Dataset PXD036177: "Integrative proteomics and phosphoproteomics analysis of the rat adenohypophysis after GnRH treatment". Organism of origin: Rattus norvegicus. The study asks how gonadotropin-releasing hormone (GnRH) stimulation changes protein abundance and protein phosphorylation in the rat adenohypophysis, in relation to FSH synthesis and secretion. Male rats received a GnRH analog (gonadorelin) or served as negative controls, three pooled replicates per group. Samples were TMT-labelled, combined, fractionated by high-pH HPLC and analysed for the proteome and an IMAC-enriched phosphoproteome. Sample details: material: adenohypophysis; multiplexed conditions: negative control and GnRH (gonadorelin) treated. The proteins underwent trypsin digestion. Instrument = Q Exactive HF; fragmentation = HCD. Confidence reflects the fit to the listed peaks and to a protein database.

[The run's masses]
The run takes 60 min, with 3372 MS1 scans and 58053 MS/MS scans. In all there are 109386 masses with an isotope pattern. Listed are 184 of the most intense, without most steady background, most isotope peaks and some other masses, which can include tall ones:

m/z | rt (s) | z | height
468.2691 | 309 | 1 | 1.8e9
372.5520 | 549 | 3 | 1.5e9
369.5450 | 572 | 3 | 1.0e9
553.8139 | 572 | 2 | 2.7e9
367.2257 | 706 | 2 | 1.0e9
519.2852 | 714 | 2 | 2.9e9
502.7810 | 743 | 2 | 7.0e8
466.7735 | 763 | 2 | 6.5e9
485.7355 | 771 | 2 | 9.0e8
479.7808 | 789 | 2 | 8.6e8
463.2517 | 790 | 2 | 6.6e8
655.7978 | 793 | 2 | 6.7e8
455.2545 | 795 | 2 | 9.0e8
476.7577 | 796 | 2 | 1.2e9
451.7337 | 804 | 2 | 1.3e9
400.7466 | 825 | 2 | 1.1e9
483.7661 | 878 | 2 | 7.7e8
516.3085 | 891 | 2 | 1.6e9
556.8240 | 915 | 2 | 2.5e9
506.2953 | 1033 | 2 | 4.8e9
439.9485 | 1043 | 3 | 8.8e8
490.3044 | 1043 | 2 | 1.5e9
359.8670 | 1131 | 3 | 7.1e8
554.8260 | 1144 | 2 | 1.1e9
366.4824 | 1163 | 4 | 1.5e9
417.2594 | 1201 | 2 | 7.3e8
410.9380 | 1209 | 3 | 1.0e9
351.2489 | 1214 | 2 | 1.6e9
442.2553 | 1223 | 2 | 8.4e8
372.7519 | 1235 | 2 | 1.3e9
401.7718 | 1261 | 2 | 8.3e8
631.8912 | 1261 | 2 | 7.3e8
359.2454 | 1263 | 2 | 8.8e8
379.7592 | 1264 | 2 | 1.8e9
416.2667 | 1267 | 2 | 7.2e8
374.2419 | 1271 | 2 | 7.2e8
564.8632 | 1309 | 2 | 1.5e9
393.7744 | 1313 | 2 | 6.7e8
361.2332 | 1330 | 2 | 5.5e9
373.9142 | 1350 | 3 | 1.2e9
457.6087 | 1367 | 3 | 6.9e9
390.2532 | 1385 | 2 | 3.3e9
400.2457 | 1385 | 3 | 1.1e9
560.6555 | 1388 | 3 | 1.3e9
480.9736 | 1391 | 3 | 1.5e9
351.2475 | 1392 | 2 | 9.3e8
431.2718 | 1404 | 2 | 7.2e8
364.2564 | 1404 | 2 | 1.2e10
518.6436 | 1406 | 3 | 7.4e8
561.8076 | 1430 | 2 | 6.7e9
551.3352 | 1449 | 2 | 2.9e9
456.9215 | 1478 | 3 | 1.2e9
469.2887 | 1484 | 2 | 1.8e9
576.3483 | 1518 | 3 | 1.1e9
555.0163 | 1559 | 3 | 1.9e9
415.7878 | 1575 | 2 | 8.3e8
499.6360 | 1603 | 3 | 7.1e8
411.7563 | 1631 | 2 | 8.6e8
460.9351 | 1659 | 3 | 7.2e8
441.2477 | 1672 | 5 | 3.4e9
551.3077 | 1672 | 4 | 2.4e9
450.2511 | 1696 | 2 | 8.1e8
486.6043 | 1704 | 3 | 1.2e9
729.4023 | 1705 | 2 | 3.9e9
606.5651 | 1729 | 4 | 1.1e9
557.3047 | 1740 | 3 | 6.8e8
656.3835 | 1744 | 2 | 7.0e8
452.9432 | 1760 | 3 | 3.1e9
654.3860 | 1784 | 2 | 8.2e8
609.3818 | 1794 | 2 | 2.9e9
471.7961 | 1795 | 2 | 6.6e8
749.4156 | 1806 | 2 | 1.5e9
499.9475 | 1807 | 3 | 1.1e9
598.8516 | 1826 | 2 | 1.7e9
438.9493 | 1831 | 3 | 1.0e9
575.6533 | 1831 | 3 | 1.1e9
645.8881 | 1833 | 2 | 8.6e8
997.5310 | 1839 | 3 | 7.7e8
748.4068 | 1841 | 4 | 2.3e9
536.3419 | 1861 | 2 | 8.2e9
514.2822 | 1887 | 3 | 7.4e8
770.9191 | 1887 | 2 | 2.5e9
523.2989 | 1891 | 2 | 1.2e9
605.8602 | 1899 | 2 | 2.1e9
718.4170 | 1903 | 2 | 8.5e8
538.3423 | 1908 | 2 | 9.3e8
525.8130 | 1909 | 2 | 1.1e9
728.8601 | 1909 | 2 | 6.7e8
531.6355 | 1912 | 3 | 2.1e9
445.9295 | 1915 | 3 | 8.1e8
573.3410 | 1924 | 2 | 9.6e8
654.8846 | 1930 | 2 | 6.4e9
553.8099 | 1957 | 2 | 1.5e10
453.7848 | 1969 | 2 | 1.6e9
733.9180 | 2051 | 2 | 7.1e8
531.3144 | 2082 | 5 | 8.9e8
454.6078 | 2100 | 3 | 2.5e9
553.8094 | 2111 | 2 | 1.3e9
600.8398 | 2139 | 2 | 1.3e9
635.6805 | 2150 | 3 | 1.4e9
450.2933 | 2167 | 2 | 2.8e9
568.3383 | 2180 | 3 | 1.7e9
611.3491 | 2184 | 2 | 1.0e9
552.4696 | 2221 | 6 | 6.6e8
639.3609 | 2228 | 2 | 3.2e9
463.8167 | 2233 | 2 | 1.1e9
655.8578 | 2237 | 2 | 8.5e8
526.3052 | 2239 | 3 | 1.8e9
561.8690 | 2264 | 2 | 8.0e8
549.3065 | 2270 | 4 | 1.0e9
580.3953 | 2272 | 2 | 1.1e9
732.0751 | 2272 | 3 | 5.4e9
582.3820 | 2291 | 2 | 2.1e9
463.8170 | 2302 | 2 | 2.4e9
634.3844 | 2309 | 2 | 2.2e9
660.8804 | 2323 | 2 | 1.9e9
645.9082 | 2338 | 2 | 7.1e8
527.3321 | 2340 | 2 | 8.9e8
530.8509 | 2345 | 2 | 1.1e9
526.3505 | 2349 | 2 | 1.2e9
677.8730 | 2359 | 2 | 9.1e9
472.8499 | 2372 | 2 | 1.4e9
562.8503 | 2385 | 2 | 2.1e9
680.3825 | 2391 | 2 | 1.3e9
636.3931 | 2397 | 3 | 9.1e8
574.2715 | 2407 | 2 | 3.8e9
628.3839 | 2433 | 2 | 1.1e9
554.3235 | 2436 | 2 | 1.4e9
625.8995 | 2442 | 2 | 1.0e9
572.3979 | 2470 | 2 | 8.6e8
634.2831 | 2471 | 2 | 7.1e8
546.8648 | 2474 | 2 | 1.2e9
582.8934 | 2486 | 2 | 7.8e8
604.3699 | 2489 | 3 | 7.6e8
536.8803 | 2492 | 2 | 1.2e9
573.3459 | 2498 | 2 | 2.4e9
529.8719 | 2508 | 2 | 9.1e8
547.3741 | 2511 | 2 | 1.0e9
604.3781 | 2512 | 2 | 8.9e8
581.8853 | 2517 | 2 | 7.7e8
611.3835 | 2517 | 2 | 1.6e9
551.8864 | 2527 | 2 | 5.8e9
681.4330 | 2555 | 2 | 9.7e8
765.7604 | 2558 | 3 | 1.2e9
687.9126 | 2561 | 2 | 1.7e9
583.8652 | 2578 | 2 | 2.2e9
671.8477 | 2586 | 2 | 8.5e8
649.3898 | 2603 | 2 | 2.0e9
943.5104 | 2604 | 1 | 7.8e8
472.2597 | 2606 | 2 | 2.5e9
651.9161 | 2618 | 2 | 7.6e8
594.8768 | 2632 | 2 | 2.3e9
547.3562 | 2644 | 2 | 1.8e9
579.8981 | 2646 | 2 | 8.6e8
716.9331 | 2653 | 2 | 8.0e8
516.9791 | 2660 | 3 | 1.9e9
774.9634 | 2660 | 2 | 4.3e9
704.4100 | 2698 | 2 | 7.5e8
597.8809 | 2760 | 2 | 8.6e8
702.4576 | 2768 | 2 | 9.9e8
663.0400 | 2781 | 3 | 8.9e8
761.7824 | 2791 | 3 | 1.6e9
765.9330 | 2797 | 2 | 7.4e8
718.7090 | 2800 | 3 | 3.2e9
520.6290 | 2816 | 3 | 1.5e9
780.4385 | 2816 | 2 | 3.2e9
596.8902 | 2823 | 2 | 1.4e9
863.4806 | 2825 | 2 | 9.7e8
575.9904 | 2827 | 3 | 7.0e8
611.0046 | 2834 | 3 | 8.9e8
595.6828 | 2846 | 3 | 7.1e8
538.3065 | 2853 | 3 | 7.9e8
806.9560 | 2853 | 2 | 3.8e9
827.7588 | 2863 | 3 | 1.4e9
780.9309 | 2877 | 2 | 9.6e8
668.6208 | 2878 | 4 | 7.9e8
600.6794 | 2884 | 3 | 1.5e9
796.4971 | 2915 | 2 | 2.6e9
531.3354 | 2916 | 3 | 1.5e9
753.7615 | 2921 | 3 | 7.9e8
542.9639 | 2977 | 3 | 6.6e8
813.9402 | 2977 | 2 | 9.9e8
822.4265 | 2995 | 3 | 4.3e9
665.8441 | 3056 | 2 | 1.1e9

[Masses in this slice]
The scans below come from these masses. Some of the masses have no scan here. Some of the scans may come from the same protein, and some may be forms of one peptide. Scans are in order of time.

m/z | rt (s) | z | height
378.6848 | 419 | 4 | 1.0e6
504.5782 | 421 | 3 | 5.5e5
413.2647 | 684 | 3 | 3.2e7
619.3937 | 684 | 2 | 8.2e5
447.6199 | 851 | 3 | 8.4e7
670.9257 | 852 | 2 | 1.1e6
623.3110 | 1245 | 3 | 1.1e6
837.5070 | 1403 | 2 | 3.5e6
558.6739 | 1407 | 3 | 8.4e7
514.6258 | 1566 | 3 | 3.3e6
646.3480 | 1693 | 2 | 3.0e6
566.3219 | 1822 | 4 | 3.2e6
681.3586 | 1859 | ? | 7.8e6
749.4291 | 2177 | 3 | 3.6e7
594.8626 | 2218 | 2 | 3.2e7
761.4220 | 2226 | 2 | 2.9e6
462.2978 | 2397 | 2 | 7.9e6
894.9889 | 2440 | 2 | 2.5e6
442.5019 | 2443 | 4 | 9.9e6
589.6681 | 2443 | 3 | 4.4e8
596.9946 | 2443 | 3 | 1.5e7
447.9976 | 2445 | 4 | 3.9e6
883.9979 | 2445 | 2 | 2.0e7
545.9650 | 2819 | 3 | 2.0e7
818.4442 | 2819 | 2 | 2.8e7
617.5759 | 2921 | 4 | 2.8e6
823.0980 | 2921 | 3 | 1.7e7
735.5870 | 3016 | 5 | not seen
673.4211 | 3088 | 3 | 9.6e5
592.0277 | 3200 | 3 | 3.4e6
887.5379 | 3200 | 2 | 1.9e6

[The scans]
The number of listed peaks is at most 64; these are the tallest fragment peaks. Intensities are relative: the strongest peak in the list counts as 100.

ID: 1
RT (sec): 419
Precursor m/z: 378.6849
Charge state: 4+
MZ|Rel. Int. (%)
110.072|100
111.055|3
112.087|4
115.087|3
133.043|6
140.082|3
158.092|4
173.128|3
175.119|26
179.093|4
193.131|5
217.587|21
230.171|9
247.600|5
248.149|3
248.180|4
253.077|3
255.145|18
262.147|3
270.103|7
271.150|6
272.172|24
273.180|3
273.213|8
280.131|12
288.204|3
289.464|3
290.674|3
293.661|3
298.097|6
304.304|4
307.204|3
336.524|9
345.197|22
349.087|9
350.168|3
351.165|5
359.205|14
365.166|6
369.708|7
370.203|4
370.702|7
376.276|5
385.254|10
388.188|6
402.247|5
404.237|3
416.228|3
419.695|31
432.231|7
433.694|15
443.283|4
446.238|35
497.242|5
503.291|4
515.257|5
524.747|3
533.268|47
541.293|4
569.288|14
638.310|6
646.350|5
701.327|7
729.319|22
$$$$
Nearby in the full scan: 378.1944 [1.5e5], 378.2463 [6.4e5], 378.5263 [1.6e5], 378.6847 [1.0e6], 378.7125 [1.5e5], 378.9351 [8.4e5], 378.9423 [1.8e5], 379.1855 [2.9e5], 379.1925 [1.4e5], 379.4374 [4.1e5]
What each peak is: {"175.119": "y1 +R", "272.172": "y2 +P", "359.205": "y3 +S", "446.238": "y4 +S", "533.268": "y5 +S", "646.350": "y6 +L", "345.197": "b1 +[TMT6plex]-D", "432.231": "b2 +S", "569.288": "b3 +H", "729.319": "b4 +C[Carbamidomethyl]", "365.166": "b4++", "433.694": "b5++ +H", "289.464": "b5+++", "158.092": "y1-NH3", "255.145": "y2-NH3", "515.257": "y5-H2O", "524.747": "b7-H2O++", "404.237": "a2", "541.293": "a3", "701.327": "a4", "270.103": "internal HC[Carbamidomethyl]-CO", "298.097": "internal HC[Carbamidomethyl]", "110.072": "imm. H", "112.087": "imm. R-NH3", "133.043": "imm. C(cam)", "230.171": "intact tag"}
Peptide call: [TMT6plex]-DSHC[Carbamidomethyl]HLSSSPR (confidence 0.90)

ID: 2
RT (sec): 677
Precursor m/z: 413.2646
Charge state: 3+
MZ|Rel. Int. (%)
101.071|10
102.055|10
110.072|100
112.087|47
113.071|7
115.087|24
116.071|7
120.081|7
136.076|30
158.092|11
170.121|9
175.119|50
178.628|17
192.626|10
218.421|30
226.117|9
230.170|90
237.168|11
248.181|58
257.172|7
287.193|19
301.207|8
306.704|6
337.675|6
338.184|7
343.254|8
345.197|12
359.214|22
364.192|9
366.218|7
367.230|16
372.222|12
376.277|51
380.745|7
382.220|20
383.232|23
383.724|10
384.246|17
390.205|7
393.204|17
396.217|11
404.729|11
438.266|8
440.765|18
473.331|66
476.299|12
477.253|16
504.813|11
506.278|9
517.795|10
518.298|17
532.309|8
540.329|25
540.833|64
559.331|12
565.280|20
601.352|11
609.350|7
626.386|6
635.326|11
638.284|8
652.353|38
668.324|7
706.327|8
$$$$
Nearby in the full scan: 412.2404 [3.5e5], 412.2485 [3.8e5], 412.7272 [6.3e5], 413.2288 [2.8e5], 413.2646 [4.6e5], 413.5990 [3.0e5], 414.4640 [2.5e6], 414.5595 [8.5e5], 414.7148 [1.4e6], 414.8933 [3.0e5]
What each peak is: {"376.277": "y1 +K[TMT6plex]", "473.331": "y2 +P", "237.168": "y2++", "476.299": "y6++", "287.193": "b1 +[TMT6plex]-G", "384.246": "b2 +P", "609.350": "b4 +PQ", "383.232": "b5++ +R", "306.704": "y3-NH3++", "101.071": "imm. Q", "112.087": "imm. R-NH3", "230.170": "intact tag"}
Peptide call: [TMT6plex]-GPPQRPK[TMT6plex] (confidence 0.99)

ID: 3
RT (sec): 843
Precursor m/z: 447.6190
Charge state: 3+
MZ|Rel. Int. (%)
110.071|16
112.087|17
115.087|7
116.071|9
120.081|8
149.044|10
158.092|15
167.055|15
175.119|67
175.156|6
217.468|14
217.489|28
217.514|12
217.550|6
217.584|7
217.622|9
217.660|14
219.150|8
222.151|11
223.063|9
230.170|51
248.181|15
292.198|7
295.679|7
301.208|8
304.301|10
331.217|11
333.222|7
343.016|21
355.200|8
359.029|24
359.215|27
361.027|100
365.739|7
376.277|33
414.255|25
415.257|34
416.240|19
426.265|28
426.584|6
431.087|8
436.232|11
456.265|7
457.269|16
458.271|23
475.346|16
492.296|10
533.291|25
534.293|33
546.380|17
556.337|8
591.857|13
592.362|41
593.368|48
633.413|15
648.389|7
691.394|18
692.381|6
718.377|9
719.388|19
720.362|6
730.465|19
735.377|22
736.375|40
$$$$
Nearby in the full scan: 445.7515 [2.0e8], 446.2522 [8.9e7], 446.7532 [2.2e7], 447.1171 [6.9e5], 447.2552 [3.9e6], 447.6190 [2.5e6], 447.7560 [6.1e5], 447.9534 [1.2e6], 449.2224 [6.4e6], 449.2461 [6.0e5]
What each peak is: {"376.277": "y1 +K[TMT6plex]", "475.346": "y2 +V", "546.380": "y3 +A", "633.413": "y4 +S", "730.465": "y5 +P", "365.739": "y5++", "222.151": "b2++ +[TMT6plex]-GR", "426.265": "b2-NH3", "593.368": "b4-H2O", "112.087": "imm. R-NH3", "230.170": "intact tag"}
Peptide call: [TMT6plex]-GRPAPSAVK[TMT6plex] (confidence 0.99)

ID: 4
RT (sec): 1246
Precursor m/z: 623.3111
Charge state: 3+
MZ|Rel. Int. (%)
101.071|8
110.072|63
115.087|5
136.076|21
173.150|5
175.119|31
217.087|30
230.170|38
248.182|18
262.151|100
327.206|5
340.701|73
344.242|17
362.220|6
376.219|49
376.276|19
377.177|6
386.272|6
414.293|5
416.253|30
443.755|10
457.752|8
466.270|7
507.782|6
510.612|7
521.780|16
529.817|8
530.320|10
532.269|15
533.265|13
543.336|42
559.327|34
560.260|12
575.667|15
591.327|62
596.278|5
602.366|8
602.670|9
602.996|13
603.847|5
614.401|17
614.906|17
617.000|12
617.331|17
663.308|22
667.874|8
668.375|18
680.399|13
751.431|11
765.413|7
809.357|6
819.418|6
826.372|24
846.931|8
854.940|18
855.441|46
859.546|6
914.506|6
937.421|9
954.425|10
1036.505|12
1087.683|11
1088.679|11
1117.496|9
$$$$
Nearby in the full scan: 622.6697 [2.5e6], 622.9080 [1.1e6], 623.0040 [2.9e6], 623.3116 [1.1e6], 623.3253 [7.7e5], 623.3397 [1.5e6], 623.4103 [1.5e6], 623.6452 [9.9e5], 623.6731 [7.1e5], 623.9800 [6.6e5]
What each peak is: {"175.119": "y1 +R", "262.151": "y2 +S", "377.177": "y3 +N[Deamidated]", "663.308": "y7", "826.372": "y8 +Y", "954.425": "y9 +Q", "1117.496": "y10 +Y", "414.293": "b2 +[TMT6plex]-AI", "543.336": "b3 +E", "680.399": "b4 +H", "340.701": "b4++", "751.431": "b5 +A", "376.219": "b5++", "457.752": "b6++ +Y", "521.780": "b7++ +Q", "101.071": "imm. Q", "110.072": "imm. H", "136.076": "imm. Y", "230.170": "intact tag"}
Peptide call: [TMT6plex]-AIEHAYQYGGTAN[Deamidated]SR (confidence 0.99)

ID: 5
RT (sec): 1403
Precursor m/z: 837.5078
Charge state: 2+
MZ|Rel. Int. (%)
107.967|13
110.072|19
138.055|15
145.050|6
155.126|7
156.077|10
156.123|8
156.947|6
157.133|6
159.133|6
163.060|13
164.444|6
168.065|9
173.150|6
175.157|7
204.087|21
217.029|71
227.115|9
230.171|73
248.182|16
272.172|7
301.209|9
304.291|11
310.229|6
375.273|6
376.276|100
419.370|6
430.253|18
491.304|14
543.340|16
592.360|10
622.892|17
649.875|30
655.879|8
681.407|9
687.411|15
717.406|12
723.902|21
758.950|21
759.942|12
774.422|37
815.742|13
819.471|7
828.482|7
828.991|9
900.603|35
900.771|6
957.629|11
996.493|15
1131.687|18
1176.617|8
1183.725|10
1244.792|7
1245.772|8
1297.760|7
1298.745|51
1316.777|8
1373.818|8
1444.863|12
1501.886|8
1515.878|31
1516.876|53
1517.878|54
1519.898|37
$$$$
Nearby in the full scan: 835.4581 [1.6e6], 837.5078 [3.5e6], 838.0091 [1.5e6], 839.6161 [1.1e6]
What each peak is: {"376.276": "y1 +K[TMT6plex]", "491.304": "y2 +D", "717.406": "y4 +PE", "774.422": "y5 +G", "1131.687": "y6 +K[TMT6plex]", "1244.792": "y7 +I", "622.892": "y7++", "1373.818": "y8 +E", "687.411": "y8++", "301.209": "b1 +[TMT6plex]-A", "430.253": "b2 +E", "543.340": "b3 +I", "900.603": "b4 +K[TMT6plex]", "957.629": "b5 +G", "1183.725": "b7 +PE", "592.360": "b7++", "1298.745": "b8 +D", "649.875": "b8++", "828.991": "parent-NH3++", "230.171": "intact tag"}
Peptide call: [TMT6plex]-AEIK[TMT6plex]GPEDK[TMT6plex] (confidence 0.99)

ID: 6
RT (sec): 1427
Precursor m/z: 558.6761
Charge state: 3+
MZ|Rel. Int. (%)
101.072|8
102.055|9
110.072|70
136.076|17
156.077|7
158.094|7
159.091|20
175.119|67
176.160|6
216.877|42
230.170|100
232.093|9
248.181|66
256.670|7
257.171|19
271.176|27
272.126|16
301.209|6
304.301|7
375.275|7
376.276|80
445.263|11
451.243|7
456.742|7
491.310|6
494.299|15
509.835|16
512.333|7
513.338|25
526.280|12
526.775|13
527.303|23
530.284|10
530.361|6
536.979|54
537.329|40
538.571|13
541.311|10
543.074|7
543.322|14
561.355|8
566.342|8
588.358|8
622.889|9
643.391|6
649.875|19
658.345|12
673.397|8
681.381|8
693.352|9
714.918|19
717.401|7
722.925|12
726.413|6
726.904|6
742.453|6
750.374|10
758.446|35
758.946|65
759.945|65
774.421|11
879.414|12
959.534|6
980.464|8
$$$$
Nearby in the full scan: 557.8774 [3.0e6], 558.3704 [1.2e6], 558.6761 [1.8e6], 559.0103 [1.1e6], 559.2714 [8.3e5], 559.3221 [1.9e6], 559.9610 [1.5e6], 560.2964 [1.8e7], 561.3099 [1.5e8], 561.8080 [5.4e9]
Same neutral mass as scan 5, at another charge and at about the same time. Shared peaks include scan 5's b1, b8++, y1, y2, y4, y5 and y7++.
What each peak is: {"376.276": "y1 +K[TMT6plex]", "491.310": "y2 +D", "717.401": "y4 +PE", "774.421": "y5 +G", "566.342": "y6++ +K[TMT6plex]", "622.889": "y7++ +I", "301.209": "b1 +[TMT6plex]-A", "649.875": "b8++", "102.055": "imm. E", "230.170": "intact tag"}
Peptide call: [TMT6plex]-AEIK[TMT6plex]GPEDK[TMT6plex] (confidence 0.90)

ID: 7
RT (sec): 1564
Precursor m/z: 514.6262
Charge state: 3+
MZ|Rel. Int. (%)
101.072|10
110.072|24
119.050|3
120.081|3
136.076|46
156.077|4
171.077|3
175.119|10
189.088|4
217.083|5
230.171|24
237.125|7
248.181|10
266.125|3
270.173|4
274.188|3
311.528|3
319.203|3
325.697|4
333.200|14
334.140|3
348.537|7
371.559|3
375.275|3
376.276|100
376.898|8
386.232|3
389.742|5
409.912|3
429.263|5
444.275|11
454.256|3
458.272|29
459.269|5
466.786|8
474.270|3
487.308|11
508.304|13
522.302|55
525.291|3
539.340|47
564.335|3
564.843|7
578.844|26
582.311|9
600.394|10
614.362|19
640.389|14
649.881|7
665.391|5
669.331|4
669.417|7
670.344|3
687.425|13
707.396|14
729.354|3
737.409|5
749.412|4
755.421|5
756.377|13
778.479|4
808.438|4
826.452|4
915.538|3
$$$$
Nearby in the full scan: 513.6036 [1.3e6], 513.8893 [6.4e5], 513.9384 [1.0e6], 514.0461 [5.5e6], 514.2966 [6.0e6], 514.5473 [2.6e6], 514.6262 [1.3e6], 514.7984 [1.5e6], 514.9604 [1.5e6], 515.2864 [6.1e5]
What each peak is: {"175.119": "y1 +R", "454.256": "y4 +AAH", "525.291": "y5 +A", "582.311": "y6 +G", "756.377": "y8 +SS", "487.308": "b3 +[TMT6plex]-SGL", "600.394": "b4 +L", "687.425": "b5 +S", "669.417": "b5-H2O", "110.072": "imm. H", "230.171": "intact tag"}
Peptide call: [TMT6plex]-SGLLSVSSGAAAHR (confidence 0.99)

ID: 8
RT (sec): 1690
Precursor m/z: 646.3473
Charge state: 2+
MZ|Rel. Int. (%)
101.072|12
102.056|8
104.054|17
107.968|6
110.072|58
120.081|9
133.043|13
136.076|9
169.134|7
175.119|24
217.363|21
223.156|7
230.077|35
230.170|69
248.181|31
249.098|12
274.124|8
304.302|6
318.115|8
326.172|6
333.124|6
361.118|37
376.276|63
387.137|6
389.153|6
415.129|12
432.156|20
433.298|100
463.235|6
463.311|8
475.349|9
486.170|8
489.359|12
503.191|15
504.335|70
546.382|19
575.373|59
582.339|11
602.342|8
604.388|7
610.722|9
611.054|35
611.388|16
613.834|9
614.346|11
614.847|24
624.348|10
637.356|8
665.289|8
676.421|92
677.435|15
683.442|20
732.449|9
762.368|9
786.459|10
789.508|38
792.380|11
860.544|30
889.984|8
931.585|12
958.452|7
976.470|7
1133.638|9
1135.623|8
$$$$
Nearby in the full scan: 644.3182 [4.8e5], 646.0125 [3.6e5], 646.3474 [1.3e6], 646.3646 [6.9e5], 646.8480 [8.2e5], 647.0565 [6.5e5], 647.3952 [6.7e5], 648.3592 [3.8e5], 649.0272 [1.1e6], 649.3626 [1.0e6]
What each peak is: {"376.276": "y1 +K[TMT6plex]", "433.298": "y2 +G", "504.335": "y3 +A", "575.373": "y4 +A", "676.421": "y5 +T", "789.508": "y6 +L", "860.544": "y7 +A", "931.585": "y8 +A", "230.077": "b2 +ND", "361.118": "b3 +M", "432.156": "b4 +A", "503.191": "b5 +A", "415.129": "b4-NH3", "486.170": "b5-NH3", "333.124": "a3", "274.124": "internal MAA", "318.115": "internal DMA", "389.153": "internal DMAA", "104.054": "imm. M", "230.170": "intact tag"}
Peptide call: NDMAALTAAGK[TMT6plex] (confidence 0.99)

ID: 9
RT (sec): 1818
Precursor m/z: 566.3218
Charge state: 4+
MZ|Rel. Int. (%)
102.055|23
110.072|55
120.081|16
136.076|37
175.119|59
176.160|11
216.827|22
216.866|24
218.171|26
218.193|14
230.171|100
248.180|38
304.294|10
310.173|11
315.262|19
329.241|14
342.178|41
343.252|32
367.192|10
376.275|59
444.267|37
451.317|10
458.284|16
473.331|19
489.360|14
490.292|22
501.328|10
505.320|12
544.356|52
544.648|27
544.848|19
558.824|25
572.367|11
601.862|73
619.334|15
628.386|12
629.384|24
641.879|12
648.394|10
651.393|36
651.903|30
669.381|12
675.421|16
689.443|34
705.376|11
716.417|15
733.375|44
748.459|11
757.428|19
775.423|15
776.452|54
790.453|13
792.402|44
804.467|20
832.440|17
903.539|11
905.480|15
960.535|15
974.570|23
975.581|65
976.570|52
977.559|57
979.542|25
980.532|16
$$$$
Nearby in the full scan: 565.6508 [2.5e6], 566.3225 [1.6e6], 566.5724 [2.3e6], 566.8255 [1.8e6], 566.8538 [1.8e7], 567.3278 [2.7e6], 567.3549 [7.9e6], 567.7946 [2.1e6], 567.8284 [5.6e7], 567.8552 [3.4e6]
What each peak is: {"376.275": "y1 +K[TMT6plex]", "544.356": "y3 +PA", "451.317": "y4++ +K[TMT6plex]", "601.862": "y7++ +N[Deamidated]GE", "651.393": "y8++ +V", "490.292": "b2 +[TMT6plex]-M[Oxidation]L", "619.334": "b3 +E", "733.375": "b4 +N", "832.440": "b5 +V", "669.381": "b4-CH4SO", "705.376": "a4", "102.055": "imm. E", "230.171": "intact tag"}
Peptide call: [TMT6plex]-M[Oxidation]LENVEVN[Deamidated]GEK[TMT6plex]PAK[TMT6plex] (confidence 0.85)

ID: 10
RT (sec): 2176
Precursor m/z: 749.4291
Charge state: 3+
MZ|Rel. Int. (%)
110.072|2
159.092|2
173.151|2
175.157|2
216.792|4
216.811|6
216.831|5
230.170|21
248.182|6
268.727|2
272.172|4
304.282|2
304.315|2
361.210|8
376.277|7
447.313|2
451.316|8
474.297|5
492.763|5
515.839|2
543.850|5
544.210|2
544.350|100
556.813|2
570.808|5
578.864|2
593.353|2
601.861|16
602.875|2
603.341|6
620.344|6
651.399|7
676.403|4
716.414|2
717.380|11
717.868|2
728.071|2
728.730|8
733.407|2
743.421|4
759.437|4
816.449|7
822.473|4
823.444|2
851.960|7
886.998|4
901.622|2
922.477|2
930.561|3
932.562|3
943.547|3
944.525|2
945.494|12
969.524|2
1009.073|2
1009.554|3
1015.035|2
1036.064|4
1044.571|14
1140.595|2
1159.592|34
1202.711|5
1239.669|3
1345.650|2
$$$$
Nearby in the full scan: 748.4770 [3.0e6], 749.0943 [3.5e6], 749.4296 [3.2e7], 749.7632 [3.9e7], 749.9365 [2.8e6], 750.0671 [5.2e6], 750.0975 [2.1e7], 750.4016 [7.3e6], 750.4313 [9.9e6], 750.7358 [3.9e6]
Compared with scan 9, the neutral mass is about 15.99 Da lighter. Recurring here: that scan's y1, y4++, y7++ and y8++. Moved by the same mass: scan 9's b2 to 474.297, b3 to 603.341, b4 to 717.380, b5 to 816.449.
What each peak is: {"376.277": "y1 +K[TMT6plex]", "447.313": "y2 +A", "901.622": "y4 +K[TMT6plex]P", "451.316": "y4++", "515.839": "y5++ +E", "544.350": "y6++ +G", "1202.711": "y7 +N[Deamidated]", "601.861": "y7++", "651.399": "y8++ +V", "822.473": "y11++ +NVE", "886.998": "y12++ +E", "943.547": "y13++ +L", "361.210": "b1 +[TMT6plex]-M", "474.297": "b2 +L", "603.341": "b3 +E", "717.380": "b4 +N", "816.449": "b5 +V", "945.494": "b6 +E", "1044.571": "b7 +V", "1159.592": "b8 +N[Deamidated]", "1345.650": "b10 +GE", "851.960": "b11++ +K[TMT6plex]", "593.353": "y7-NH3++", "743.421": "parent-H2O+++", "230.170": "intact tag"}
Peptide call: [TMT6plex]-MLENVEVN[Deamidated]GEK[TMT6plex]PAK[TMT6plex] (confidence 0.99)

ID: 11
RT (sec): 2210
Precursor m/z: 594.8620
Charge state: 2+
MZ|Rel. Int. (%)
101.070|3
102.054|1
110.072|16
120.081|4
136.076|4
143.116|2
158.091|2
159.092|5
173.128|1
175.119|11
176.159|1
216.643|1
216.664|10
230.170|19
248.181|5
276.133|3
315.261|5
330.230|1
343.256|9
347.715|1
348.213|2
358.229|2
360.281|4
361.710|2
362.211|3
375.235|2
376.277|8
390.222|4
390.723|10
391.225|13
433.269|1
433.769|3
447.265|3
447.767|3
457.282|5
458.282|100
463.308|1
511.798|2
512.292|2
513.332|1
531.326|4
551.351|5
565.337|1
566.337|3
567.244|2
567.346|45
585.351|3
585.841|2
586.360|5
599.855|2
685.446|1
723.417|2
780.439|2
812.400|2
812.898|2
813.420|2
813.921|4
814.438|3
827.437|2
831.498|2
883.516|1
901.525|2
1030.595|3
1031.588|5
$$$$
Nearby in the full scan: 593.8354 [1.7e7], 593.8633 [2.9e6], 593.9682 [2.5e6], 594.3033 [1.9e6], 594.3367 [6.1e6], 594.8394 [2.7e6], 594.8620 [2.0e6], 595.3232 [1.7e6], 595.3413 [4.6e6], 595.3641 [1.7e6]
What each peak is: {"175.119": "y1 +R", "375.235": "y3 +SI", "831.498": "y7", "358.229": "b1 +[TMT6plex]-Q", "685.446": "b4 +TIL", "901.525": "b6 +ES", "158.091": "y1-NH3", "883.516": "b6-H2O", "330.230": "a1", "101.070": "imm. Q", "102.054": "imm. E", "230.170": "intact tag"}
Peptide call: [TMT6plex]-QTILESIR (confidence 0.90)

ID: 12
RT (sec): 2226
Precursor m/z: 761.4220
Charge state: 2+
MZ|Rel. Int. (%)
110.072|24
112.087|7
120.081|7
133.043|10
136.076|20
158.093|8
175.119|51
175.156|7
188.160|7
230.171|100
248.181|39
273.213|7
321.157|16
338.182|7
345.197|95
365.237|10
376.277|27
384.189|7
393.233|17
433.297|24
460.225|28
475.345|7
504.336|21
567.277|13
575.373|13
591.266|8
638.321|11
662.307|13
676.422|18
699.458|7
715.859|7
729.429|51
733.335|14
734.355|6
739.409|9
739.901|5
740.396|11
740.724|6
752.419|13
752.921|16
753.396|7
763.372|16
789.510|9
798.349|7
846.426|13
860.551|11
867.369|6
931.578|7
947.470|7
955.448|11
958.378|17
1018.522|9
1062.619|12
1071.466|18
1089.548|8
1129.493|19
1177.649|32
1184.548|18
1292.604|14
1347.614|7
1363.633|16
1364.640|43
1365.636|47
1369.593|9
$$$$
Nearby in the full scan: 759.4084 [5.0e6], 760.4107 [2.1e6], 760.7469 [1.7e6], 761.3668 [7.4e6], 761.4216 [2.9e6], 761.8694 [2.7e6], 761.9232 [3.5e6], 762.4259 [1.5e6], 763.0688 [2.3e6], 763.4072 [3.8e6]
Compared with scan 8, the neutral mass is about 230.15 Da heavier. Recurring here: that scan's y1, y2, y3, y4, y5, y6, y7 and y8. Shifted by that mass: that scan's b2 to 460.225, b3 to 591.266, b4 to 662.307, b5 to 733.335.
What each peak is: {"376.277": "y1 +K[TMT6plex]", "433.297": "y2 +G", "504.336": "y3 +A", "575.373": "y4 +A", "676.422": "y5 +T", "789.510": "y6 +L", "860.551": "y7 +A", "931.578": "y8 +A", "1062.619": "y9 +M", "1177.649": "y10 +D", "345.197": "b1 +[TMT6plex]-N[Deamidated]", "460.225": "b2 +D", "591.266": "b3 +M", "662.307": "b4 +A", "733.335": "b5 +A", "846.426": "b6 +L", "947.470": "b7 +T", "1089.548": "b9 +AA", "752.419": "parent-H2O++", "230.171": "intact tag", "752.921": "parent-H2O++ isotope"}
Peptide call: [TMT6plex]-N[Deamidated]DMAALTAAGK[TMT6plex] (confidence 0.99)

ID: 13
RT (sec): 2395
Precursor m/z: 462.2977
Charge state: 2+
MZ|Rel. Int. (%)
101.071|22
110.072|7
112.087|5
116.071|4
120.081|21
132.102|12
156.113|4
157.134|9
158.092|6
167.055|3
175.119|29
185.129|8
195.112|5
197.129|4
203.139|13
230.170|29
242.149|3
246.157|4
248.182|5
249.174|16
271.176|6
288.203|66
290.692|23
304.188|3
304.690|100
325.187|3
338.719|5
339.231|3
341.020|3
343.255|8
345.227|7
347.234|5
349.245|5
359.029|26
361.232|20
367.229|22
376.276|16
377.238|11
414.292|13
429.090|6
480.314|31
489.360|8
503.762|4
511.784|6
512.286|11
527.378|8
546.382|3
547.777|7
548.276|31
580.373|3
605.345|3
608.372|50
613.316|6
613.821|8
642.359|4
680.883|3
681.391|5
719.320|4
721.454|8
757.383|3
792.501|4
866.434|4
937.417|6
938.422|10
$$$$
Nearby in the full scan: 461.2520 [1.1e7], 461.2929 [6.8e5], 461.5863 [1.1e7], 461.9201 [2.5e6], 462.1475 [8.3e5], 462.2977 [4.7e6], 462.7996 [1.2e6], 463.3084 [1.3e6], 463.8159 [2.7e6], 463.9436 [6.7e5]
What each peak is: nothing assigned
Peptide call: unidentified

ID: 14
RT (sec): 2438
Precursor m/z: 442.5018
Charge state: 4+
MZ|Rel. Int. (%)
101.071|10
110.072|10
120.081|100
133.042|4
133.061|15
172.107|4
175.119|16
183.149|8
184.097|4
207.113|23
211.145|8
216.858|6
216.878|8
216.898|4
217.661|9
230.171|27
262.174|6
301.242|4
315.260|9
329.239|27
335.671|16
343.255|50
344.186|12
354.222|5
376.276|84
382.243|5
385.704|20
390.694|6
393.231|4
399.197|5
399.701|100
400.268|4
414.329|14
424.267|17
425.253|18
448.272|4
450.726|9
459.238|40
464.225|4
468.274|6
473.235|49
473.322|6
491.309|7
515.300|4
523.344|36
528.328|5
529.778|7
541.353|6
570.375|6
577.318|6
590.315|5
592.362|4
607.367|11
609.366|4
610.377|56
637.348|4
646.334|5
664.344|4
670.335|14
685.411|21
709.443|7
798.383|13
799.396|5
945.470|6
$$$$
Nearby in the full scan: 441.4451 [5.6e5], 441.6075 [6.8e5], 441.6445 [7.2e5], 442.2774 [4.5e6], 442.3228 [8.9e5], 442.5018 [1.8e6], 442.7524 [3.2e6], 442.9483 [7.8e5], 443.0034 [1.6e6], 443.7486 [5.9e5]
What each peak is: {"376.276": "y1 +K[TMT6plex]", "523.344": "y2 +F", "262.174": "y2++", "610.377": "y3 +S", "709.443": "y4 +V", "468.274": "b2 +[TMT6plex]-TH", "670.335": "b4 +SD", "335.671": "b4++", "399.701": "b5++ +Q", "945.470": "b6 +F", "473.235": "b6++", "529.778": "b7++ +L", "592.362": "y3-H2O", "390.694": "b5-H2O++", "464.225": "b6-H2O++", "101.071": "imm. Q", "110.072": "imm. H", "120.081": "imm. F", "230.171": "intact tag"}
Peptide call: [TMT6plex]-THSDQFLVSFK[TMT6plex] (confidence 0.99)

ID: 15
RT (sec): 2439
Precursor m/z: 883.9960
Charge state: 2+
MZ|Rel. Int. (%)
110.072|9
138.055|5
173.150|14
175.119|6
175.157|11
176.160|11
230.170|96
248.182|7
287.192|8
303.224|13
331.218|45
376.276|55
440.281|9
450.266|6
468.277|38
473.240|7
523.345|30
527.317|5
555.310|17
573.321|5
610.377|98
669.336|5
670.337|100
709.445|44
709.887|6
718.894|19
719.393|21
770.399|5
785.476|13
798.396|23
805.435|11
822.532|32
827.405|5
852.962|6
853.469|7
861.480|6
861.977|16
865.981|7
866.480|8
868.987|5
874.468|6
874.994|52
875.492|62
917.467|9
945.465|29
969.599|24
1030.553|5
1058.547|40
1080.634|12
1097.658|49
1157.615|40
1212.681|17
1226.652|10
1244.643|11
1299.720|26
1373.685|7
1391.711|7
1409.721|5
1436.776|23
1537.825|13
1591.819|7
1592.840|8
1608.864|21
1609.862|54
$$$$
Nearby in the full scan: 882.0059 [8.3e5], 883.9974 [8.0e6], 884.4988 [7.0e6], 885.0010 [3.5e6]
The same neutral mass as scan 14, at another charge and at about the same time. Recurring here: that scan's b2, b4, b6, b6++, y1, y2, y3 and y4.
What each peak is: {"376.276": "y1 +K[TMT6plex]", "523.345": "y2 +F", "610.377": "y3 +S", "709.445": "y4 +V", "822.532": "y5 +L", "969.599": "y6 +F", "1097.658": "y7 +Q", "1212.681": "y8 +D", "1299.720": "y9 +S", "1436.776": "y10 +H", "718.894": "y10++", "331.218": "b1 +[TMT6plex]-T", "468.277": "b2 +H", "555.310": "b3 +S", "670.337": "b4 +D", "798.396": "b5 +Q", "945.465": "b6 +F", "473.240": "b6++", "1058.547": "b7 +L", "1157.615": "b8 +V", "1244.643": "b9 +S", "1391.711": "b10 +F", "1080.634": "y7-NH3", "709.887": "y10-H2O++", "450.266": "b2-H2O", "303.224": "a1", "440.281": "a2", "527.317": "a3", "770.399": "a5", "917.467": "a6", "1030.553": "a7", "874.994": "parent-H2O++", "110.072": "imm. H", "230.170": "intact tag", "719.393": "y10++ isotope", "875.492": "parent-H2O++ isotope"}
Peptide call: [TMT6plex]-THSDQFLVSFK[TMT6plex] (confidence 0.99)

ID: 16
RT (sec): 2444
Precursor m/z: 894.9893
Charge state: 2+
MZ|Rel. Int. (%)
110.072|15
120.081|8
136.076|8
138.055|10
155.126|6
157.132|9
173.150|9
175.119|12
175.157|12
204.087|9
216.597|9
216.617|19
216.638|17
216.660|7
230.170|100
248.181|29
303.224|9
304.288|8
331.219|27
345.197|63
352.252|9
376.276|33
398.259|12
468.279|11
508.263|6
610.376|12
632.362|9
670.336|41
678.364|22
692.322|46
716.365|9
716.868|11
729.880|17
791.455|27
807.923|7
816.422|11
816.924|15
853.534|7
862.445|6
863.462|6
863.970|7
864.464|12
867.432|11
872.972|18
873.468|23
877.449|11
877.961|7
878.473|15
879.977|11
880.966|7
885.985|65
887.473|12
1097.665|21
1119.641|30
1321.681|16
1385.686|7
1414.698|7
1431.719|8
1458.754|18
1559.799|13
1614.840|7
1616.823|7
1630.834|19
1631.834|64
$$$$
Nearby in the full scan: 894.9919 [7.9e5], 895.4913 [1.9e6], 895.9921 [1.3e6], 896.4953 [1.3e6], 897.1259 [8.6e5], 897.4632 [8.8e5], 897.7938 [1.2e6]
Compared with scan 14, the neutral mass is about 21.99 Da heavier. The peaks in common include scan 14's b2, y1 and y3. Moved by the same mass: that scan's b4 to 692.322.
What each peak is: {"376.276": "y1 +K[TMT6plex]", "610.376": "y3 +SF", "1097.665": "y7", "1321.681": "y9 +SD[Cation:Na]", "1458.754": "y10 +H", "729.880": "y10++", "331.219": "b1 +[TMT6plex]-T", "468.279": "b2 +H", "692.322": "b4 +SD[Cation:Na]", "303.224": "a1", "885.985": "parent-H2O++", "110.072": "imm. H", "120.081": "imm. F", "230.170": "intact tag"}
Peptide call: [TMT6plex]-THSDQFLVSFK[TMT6plex] with a sodium ion in place of a proton (+21.982 Da); the site is not settled (confidence 0.90)

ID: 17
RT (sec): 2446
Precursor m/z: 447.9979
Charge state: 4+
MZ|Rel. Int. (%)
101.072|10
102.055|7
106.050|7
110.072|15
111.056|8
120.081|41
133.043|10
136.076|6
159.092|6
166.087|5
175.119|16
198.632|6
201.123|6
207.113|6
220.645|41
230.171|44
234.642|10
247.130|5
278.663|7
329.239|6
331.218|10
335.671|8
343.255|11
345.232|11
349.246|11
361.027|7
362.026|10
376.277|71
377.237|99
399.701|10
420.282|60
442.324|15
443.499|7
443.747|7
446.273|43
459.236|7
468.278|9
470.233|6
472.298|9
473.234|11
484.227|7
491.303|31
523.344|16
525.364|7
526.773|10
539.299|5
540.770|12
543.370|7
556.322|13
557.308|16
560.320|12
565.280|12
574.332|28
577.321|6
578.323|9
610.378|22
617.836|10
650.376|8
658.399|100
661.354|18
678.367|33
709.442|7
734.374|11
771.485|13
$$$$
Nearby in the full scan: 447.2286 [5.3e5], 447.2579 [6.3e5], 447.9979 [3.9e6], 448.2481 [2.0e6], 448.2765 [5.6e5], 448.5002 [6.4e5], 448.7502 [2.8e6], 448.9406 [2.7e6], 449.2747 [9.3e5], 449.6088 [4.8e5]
What each peak is: nothing assigned
Peptide call: no confident match

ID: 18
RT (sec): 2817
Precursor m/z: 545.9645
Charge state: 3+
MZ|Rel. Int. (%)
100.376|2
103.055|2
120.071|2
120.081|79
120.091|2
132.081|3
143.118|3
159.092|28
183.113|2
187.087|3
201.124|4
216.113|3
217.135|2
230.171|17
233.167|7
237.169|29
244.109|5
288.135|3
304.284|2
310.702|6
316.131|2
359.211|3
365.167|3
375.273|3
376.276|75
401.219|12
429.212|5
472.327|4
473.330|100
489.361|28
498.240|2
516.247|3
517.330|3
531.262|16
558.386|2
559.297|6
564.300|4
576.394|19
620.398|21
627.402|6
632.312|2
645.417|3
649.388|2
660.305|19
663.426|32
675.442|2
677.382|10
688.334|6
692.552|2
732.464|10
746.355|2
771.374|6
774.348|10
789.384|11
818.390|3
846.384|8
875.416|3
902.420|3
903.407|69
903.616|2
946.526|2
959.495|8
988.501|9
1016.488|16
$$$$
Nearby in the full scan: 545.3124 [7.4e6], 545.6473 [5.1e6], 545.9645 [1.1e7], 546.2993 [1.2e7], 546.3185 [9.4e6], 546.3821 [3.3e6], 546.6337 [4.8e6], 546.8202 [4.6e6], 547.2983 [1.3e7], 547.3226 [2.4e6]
What each peak is: {"376.276": "y1 +K[TMT6plex]", "473.330": "y2 +P", "237.169": "y2++", "620.398": "y3 +F", "310.702": "y3++", "359.211": "b1 +[TMT6plex]-E", "531.262": "b3 +GD", "660.305": "b4 +E", "846.384": "b5 +W", "903.407": "b6 +G", "1016.488": "b7 +I", "632.312": "a4", "818.390": "a5", "875.416": "a6", "988.501": "a7", "216.113": "internal WG-CO", "244.109": "internal WG", "288.135": "internal EW-CO", "316.131": "internal EW", "120.081": "imm. F", "159.092": "imm. W", "230.171": "intact tag"}
Peptide call: [TMT6plex]-EGDEWGIFPK[TMT6plex] (confidence 0.99)
Probably mixed in: [TMT6plex]-DVDETIGWIK[TMT6plex], charge 3, m/z 545.31; its peaks: y2 489.361, b3 559.297, y3 675.442, b4 688.334, y4 732.464, b5 789.384, b7 959.495

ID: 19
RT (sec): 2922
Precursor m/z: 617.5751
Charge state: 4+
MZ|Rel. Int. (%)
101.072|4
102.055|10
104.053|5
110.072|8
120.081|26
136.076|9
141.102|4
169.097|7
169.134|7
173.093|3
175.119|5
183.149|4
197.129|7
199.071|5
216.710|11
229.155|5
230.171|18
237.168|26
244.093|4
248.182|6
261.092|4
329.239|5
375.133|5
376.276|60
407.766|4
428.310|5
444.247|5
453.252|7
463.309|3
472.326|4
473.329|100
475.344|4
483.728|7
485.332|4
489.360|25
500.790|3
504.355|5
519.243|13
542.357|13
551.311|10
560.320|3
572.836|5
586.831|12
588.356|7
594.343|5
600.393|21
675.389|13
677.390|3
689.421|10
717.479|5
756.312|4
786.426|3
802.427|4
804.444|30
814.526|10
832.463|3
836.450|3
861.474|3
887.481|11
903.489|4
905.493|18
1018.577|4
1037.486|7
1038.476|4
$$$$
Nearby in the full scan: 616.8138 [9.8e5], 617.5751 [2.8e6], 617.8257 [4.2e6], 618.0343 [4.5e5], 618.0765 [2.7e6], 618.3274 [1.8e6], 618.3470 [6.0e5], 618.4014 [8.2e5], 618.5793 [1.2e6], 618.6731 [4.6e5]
What each peak is: {"376.276": "y1 +K[TMT6plex]", "473.329": "y2 +P", "237.168": "y2++", "588.356": "y3 +D", "675.389": "y4 +S", "329.239": "b1 +[TMT6plex]-V", "428.310": "b2 +V", "485.332": "b3 +G", "542.357": "b4 +G", "689.421": "b5 +F", "804.444": "b6 +D", "905.493": "b7 +T", "1018.577": "b8 +L", "887.481": "b7-H2O", "173.093": "internal TA", "244.093": "internal EN", "261.092": "internal ME", "375.133": "internal MEN", "102.055": "imm. E", "104.053": "imm. M", "120.081": "imm. F", "230.171": "intact tag"}
Peptide call: [TMT6plex]-VVGGFDTLTAMENVESDPK[TMT6plex] (confidence 0.99)

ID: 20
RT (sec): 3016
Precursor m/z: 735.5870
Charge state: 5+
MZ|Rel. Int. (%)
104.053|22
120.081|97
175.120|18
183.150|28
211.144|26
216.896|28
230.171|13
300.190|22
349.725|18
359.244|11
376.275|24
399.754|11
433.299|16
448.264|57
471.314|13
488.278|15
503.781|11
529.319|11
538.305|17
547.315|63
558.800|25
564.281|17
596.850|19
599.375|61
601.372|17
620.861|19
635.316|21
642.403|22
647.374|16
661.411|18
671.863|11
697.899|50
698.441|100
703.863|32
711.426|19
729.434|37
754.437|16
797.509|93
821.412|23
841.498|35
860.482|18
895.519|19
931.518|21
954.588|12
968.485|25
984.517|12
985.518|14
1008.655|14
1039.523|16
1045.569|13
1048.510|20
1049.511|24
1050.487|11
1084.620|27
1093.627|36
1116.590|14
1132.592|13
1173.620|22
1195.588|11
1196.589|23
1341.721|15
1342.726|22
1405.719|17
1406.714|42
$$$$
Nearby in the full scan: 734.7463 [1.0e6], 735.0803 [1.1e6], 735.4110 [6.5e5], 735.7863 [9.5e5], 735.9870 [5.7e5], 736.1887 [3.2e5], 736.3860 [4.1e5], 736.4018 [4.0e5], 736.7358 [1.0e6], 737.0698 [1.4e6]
What each peak is: {"376.275": "y1 +K[TMT6plex]", "433.299": "y2 +G", "661.411": "y4 +LD", "895.519": "y6 +PH", "448.264": "y6++", "1093.627": "y8 +PT", "547.315": "y8++", "596.850": "y9++ +V", "647.374": "y10++ +T", "697.899": "y11++ +T", "754.437": "y12++ +I", "529.319": "b3 +[TMT6plex]-EGL", "642.403": "b4 +L", "729.434": "b5 +S", "860.482": "b6 +M", "931.518": "b7 +A", "1045.569": "b8 +N", "1116.590": "b9 +A", "1173.620": "b10 +G", "359.244": "y1-NH3", "538.305": "y8-H2O++", "711.426": "b5-H2O", "104.053": "imm. M", "120.081": "imm. F", "230.171": "intact tag"}
Peptide call: [TMT6plex]-EGLLSMANAGPNTN[Deamidated]GSQFFITTVPTPHLDGK[TMT6plex] (confidence 0.70) / [TMT6plex]-EGLLSMANAGPN[Deamidated]TNGSQFFITTVPTPHLDGK[TMT6plex] (confidence 0.15)

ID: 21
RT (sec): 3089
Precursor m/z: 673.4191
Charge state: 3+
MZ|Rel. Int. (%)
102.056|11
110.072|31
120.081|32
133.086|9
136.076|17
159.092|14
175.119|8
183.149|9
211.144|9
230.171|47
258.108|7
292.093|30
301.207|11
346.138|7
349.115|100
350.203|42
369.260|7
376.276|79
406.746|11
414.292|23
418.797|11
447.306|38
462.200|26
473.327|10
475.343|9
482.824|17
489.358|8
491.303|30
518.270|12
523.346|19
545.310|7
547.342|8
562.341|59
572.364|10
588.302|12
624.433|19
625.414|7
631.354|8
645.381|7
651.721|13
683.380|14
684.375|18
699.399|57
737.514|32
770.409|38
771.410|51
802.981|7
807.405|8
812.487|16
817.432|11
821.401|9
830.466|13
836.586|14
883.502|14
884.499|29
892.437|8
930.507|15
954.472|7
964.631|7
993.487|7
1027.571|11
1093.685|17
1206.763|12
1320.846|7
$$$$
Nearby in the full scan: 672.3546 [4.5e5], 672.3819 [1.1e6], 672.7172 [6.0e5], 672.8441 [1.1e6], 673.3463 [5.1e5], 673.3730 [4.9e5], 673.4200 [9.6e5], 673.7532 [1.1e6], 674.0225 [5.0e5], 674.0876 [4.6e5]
What each peak is: {"376.276": "y1 +K[TMT6plex]", "491.303": "y2 +D", "562.341": "y3 +A", "699.399": "y4 +H", "350.203": "y4++", "812.487": "y5 +I", "406.746": "y5++", "802.981": "y13++", "301.207": "b1 +[TMT6plex]-A", "414.292": "b2 +L", "624.433": "b4 +PL", "737.514": "b5 +I", "836.586": "b6 +V", "964.631": "b8 +GA", "1093.685": "b9 +Q[Deamidated]", "1206.763": "b10 +L", "545.310": "y3-NH3", "258.108": "internal GAQ[Deamidated]", "110.072": "imm. H", "230.171": "intact tag"}
Peptide call: [TMT6plex]-ALPLIVGAQ[Deamidated]LIHADK[TMT6plex] (confidence 0.99)

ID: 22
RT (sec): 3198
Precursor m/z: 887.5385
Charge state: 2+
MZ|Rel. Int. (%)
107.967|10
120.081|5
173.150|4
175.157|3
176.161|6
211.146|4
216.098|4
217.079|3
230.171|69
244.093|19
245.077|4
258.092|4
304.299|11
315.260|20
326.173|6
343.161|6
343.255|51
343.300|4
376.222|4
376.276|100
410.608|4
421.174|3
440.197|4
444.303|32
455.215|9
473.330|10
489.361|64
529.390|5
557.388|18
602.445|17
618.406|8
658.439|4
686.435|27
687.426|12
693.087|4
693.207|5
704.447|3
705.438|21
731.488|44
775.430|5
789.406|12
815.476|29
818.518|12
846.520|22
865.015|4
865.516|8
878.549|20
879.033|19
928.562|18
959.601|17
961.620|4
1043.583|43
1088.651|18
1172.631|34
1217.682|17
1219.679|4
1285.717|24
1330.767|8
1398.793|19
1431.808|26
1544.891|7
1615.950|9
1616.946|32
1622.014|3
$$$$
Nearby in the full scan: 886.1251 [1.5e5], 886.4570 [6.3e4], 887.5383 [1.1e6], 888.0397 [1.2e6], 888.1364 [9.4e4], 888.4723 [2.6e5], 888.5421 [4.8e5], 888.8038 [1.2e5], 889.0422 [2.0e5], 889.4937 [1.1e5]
What each peak is: {"376.276": "y1 +K[TMT6plex]", "489.361": "y2 +I", "602.445": "y3 +I", "731.488": "y4 +E", "846.520": "y5 +D", "959.601": "y6 +L", "1088.651": "y7 +E", "1217.682": "y8 +E", "1330.767": "y9 +L", "1431.808": "y10 +T", "343.255": "b1 +[TMT6plex]-L", "444.303": "b2 +T", "557.388": "b3 +L", "686.435": "b4 +E", "815.476": "b5 +E", "928.562": "b6 +L", "1043.583": "b7 +D", "1172.631": "b8 +E", "1285.717": "b9 +I", "1398.793": "b10 +I", "315.260": "a1", "529.390": "a3", "658.439": "a4", "879.033": "parent-NH3++", "245.077": "internal DE", "230.171": "intact tag"}
Peptide call: [TMT6plex]-LTLEELDEIIK[TMT6plex] (confidence 0.99)

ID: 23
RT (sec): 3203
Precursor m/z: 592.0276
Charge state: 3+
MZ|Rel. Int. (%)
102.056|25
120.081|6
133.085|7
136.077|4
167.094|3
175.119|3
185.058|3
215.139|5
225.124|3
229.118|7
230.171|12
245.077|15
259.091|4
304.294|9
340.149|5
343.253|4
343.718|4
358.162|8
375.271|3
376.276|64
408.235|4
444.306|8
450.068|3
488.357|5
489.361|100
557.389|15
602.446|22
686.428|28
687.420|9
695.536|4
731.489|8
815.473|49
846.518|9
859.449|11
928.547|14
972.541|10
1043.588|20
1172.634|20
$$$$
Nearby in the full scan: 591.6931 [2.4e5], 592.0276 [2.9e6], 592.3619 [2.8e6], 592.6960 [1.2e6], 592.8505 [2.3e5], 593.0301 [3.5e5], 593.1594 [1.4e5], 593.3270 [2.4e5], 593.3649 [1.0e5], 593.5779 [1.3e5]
The same neutral mass as scan 22, at another charge and at about the same time. Recurring here: scan 22's b6, b7, b8, y1, y2, y3, y4 and y5.
What each peak is: {"376.276": "y1 +K[TMT6plex]", "489.361": "y2 +I", "602.446": "y3 +I", "731.489": "y4 +E", "846.518": "y5 +D", "343.253": "b1 +[TMT6plex]-L", "444.306": "b2 +T", "557.389": "b3 +L", "686.428": "b4 +E", "815.473": "b5 +E", "928.547": "b6 +L", "1043.588": "b7 +D", "1172.634": "b8 +E", "215.139": "internal TL", "229.118": "internal LD", "245.077": "internal DE", "259.091": "internal EE", "340.149": "internal ELD-H2O", "358.162": "internal ELD", "102.056": "imm. E", "230.171": "intact tag"}
Peptide call: [TMT6plex]-LTLEELDEIIK[TMT6plex] (confidence 0.99)

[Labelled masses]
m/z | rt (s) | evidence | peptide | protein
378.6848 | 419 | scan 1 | [TMT6plex]-DSHC[Carbamidomethyl]HLSSSPR | Lama4
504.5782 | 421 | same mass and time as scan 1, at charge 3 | [TMT6plex]-DSHC[Carbamidomethyl]HLSSSPR | Lama4
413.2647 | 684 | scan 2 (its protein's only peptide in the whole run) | [TMT6plex]-GPPQRPK[TMT6plex] | Eif4b (rests on one peptide)
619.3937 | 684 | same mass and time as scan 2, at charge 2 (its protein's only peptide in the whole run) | [TMT6plex]-GPPQRPK[TMT6plex] | Eif4b (rests on one peptide)
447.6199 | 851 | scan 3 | [TMT6plex]-GRPAPSAVK[TMT6plex] | Hp1bp3
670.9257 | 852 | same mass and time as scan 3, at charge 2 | [TMT6plex]-GRPAPSAVK[TMT6plex] | Hp1bp3
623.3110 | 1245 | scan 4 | [TMT6plex]-AIEHAYQYGGTAN[Deamidated]SR | Lama4
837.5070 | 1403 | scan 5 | [TMT6plex]-AEIK[TMT6plex]GPEDK[TMT6plex] | Atp5f1c
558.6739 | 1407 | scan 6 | [TMT6plex]-AEIK[TMT6plex]GPEDK[TMT6plex] | Atp5f1c
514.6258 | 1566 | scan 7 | [TMT6plex]-SGLLSVSSGAAAHR | Lama4
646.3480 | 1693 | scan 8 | NDMAALTAAGK[TMT6plex] | Atp5f1c
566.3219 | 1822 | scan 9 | [TMT6plex]-M[Oxidation]LENVEVN[Deamidated]GEK[TMT6plex]PAK[TMT6plex] | Ppid
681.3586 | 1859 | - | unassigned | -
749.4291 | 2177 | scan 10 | [TMT6plex]-MLENVEVN[Deamidated]GEK[TMT6plex]PAK[TMT6plex] | Ppid
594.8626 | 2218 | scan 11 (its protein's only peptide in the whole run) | [TMT6plex]-QTILESIR | Atad3a (rests on one peptide)
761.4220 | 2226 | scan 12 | [TMT6plex]-N[Deamidated]DMAALTAAGK[TMT6plex] | Atp5f1c
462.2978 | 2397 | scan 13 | unassigned | -
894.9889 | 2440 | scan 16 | [TMT6plex]-THSDQFLVSFK[TMT6plex] + a sodium ion in place of a proton (+21.982 Da) (site open) | Atp5f1c
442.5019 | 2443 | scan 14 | [TMT6plex]-THSDQFLVSFK[TMT6plex] | Atp5f1c
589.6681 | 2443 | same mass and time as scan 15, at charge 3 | [TMT6plex]-THSDQFLVSFK[TMT6plex] | Atp5f1c
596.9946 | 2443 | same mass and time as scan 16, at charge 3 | [TMT6plex]-THSDQFLVSFK[TMT6plex] plus a sodium ion in place of a proton (+21.982 Da), site not determined | Atp5f1c
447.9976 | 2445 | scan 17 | unassigned | -
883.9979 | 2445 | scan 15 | [TMT6plex]-THSDQFLVSFK[TMT6plex] | Atp5f1c
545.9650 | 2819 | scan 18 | [TMT6plex]-EGDEWGIFPK[TMT6plex] | Ppid
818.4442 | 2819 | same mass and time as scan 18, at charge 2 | [TMT6plex]-EGDEWGIFPK[TMT6plex] | Ppid
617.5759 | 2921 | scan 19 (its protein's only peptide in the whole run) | [TMT6plex]-VVGGFDTLTAMENVESDPK[TMT6plex] | Ppil2 (rests on one peptide)
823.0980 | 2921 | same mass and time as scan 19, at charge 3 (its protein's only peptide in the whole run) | [TMT6plex]-VVGGFDTLTAMENVESDPK[TMT6plex] | Ppil2 (rests on one peptide)
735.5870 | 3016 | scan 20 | [TMT6plex]-EGLLSMANAGPNTN[Deamidated]GSQFFITTVPTPHLDGK[TMT6plex] (uncertain) | Ppid
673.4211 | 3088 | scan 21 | [TMT6plex]-ALPLIVGAQ[Deamidated]LIHADK[TMT6plex] | Hp1bp3
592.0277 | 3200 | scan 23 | [TMT6plex]-LTLEELDEIIK[TMT6plex] | Lama4
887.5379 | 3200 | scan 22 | [TMT6plex]-LTLEELDEIIK[TMT6plex] | Lama4

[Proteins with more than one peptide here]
- Scans 1, 4, 7, 22 and 23: 4 peptides of Laminin subunit alpha-4 (Lama4, F1LTF8). These scans cover residues 289-302, 539-549 and 1448-1473 of its 1817 residues.
- Scans 3 and 21: 2 peptides of Heterochromatin protein 1-binding protein 3 (Hp1bp3, Q6P747). These scans cover residues 15-29 and 508-516 of its 553 residues.
- Scans 5, 6, 8, 12, 14, 15 and 16: 3 peptides of ATP synthase F(1) complex subunit gamma, mitochondrial (Atp5f1c, P35435). These scans cover residues 55-63, 91-101 and 119-129 of its 273 residues.
- Scans 9, 10, 18 and 20: 3 peptides of Peptidyl-prolyl cis-trans isomerase D (Ppid, Q6DGG0). These scans cover residues 115-145, 161-174 and 186-195 of its 370 residues.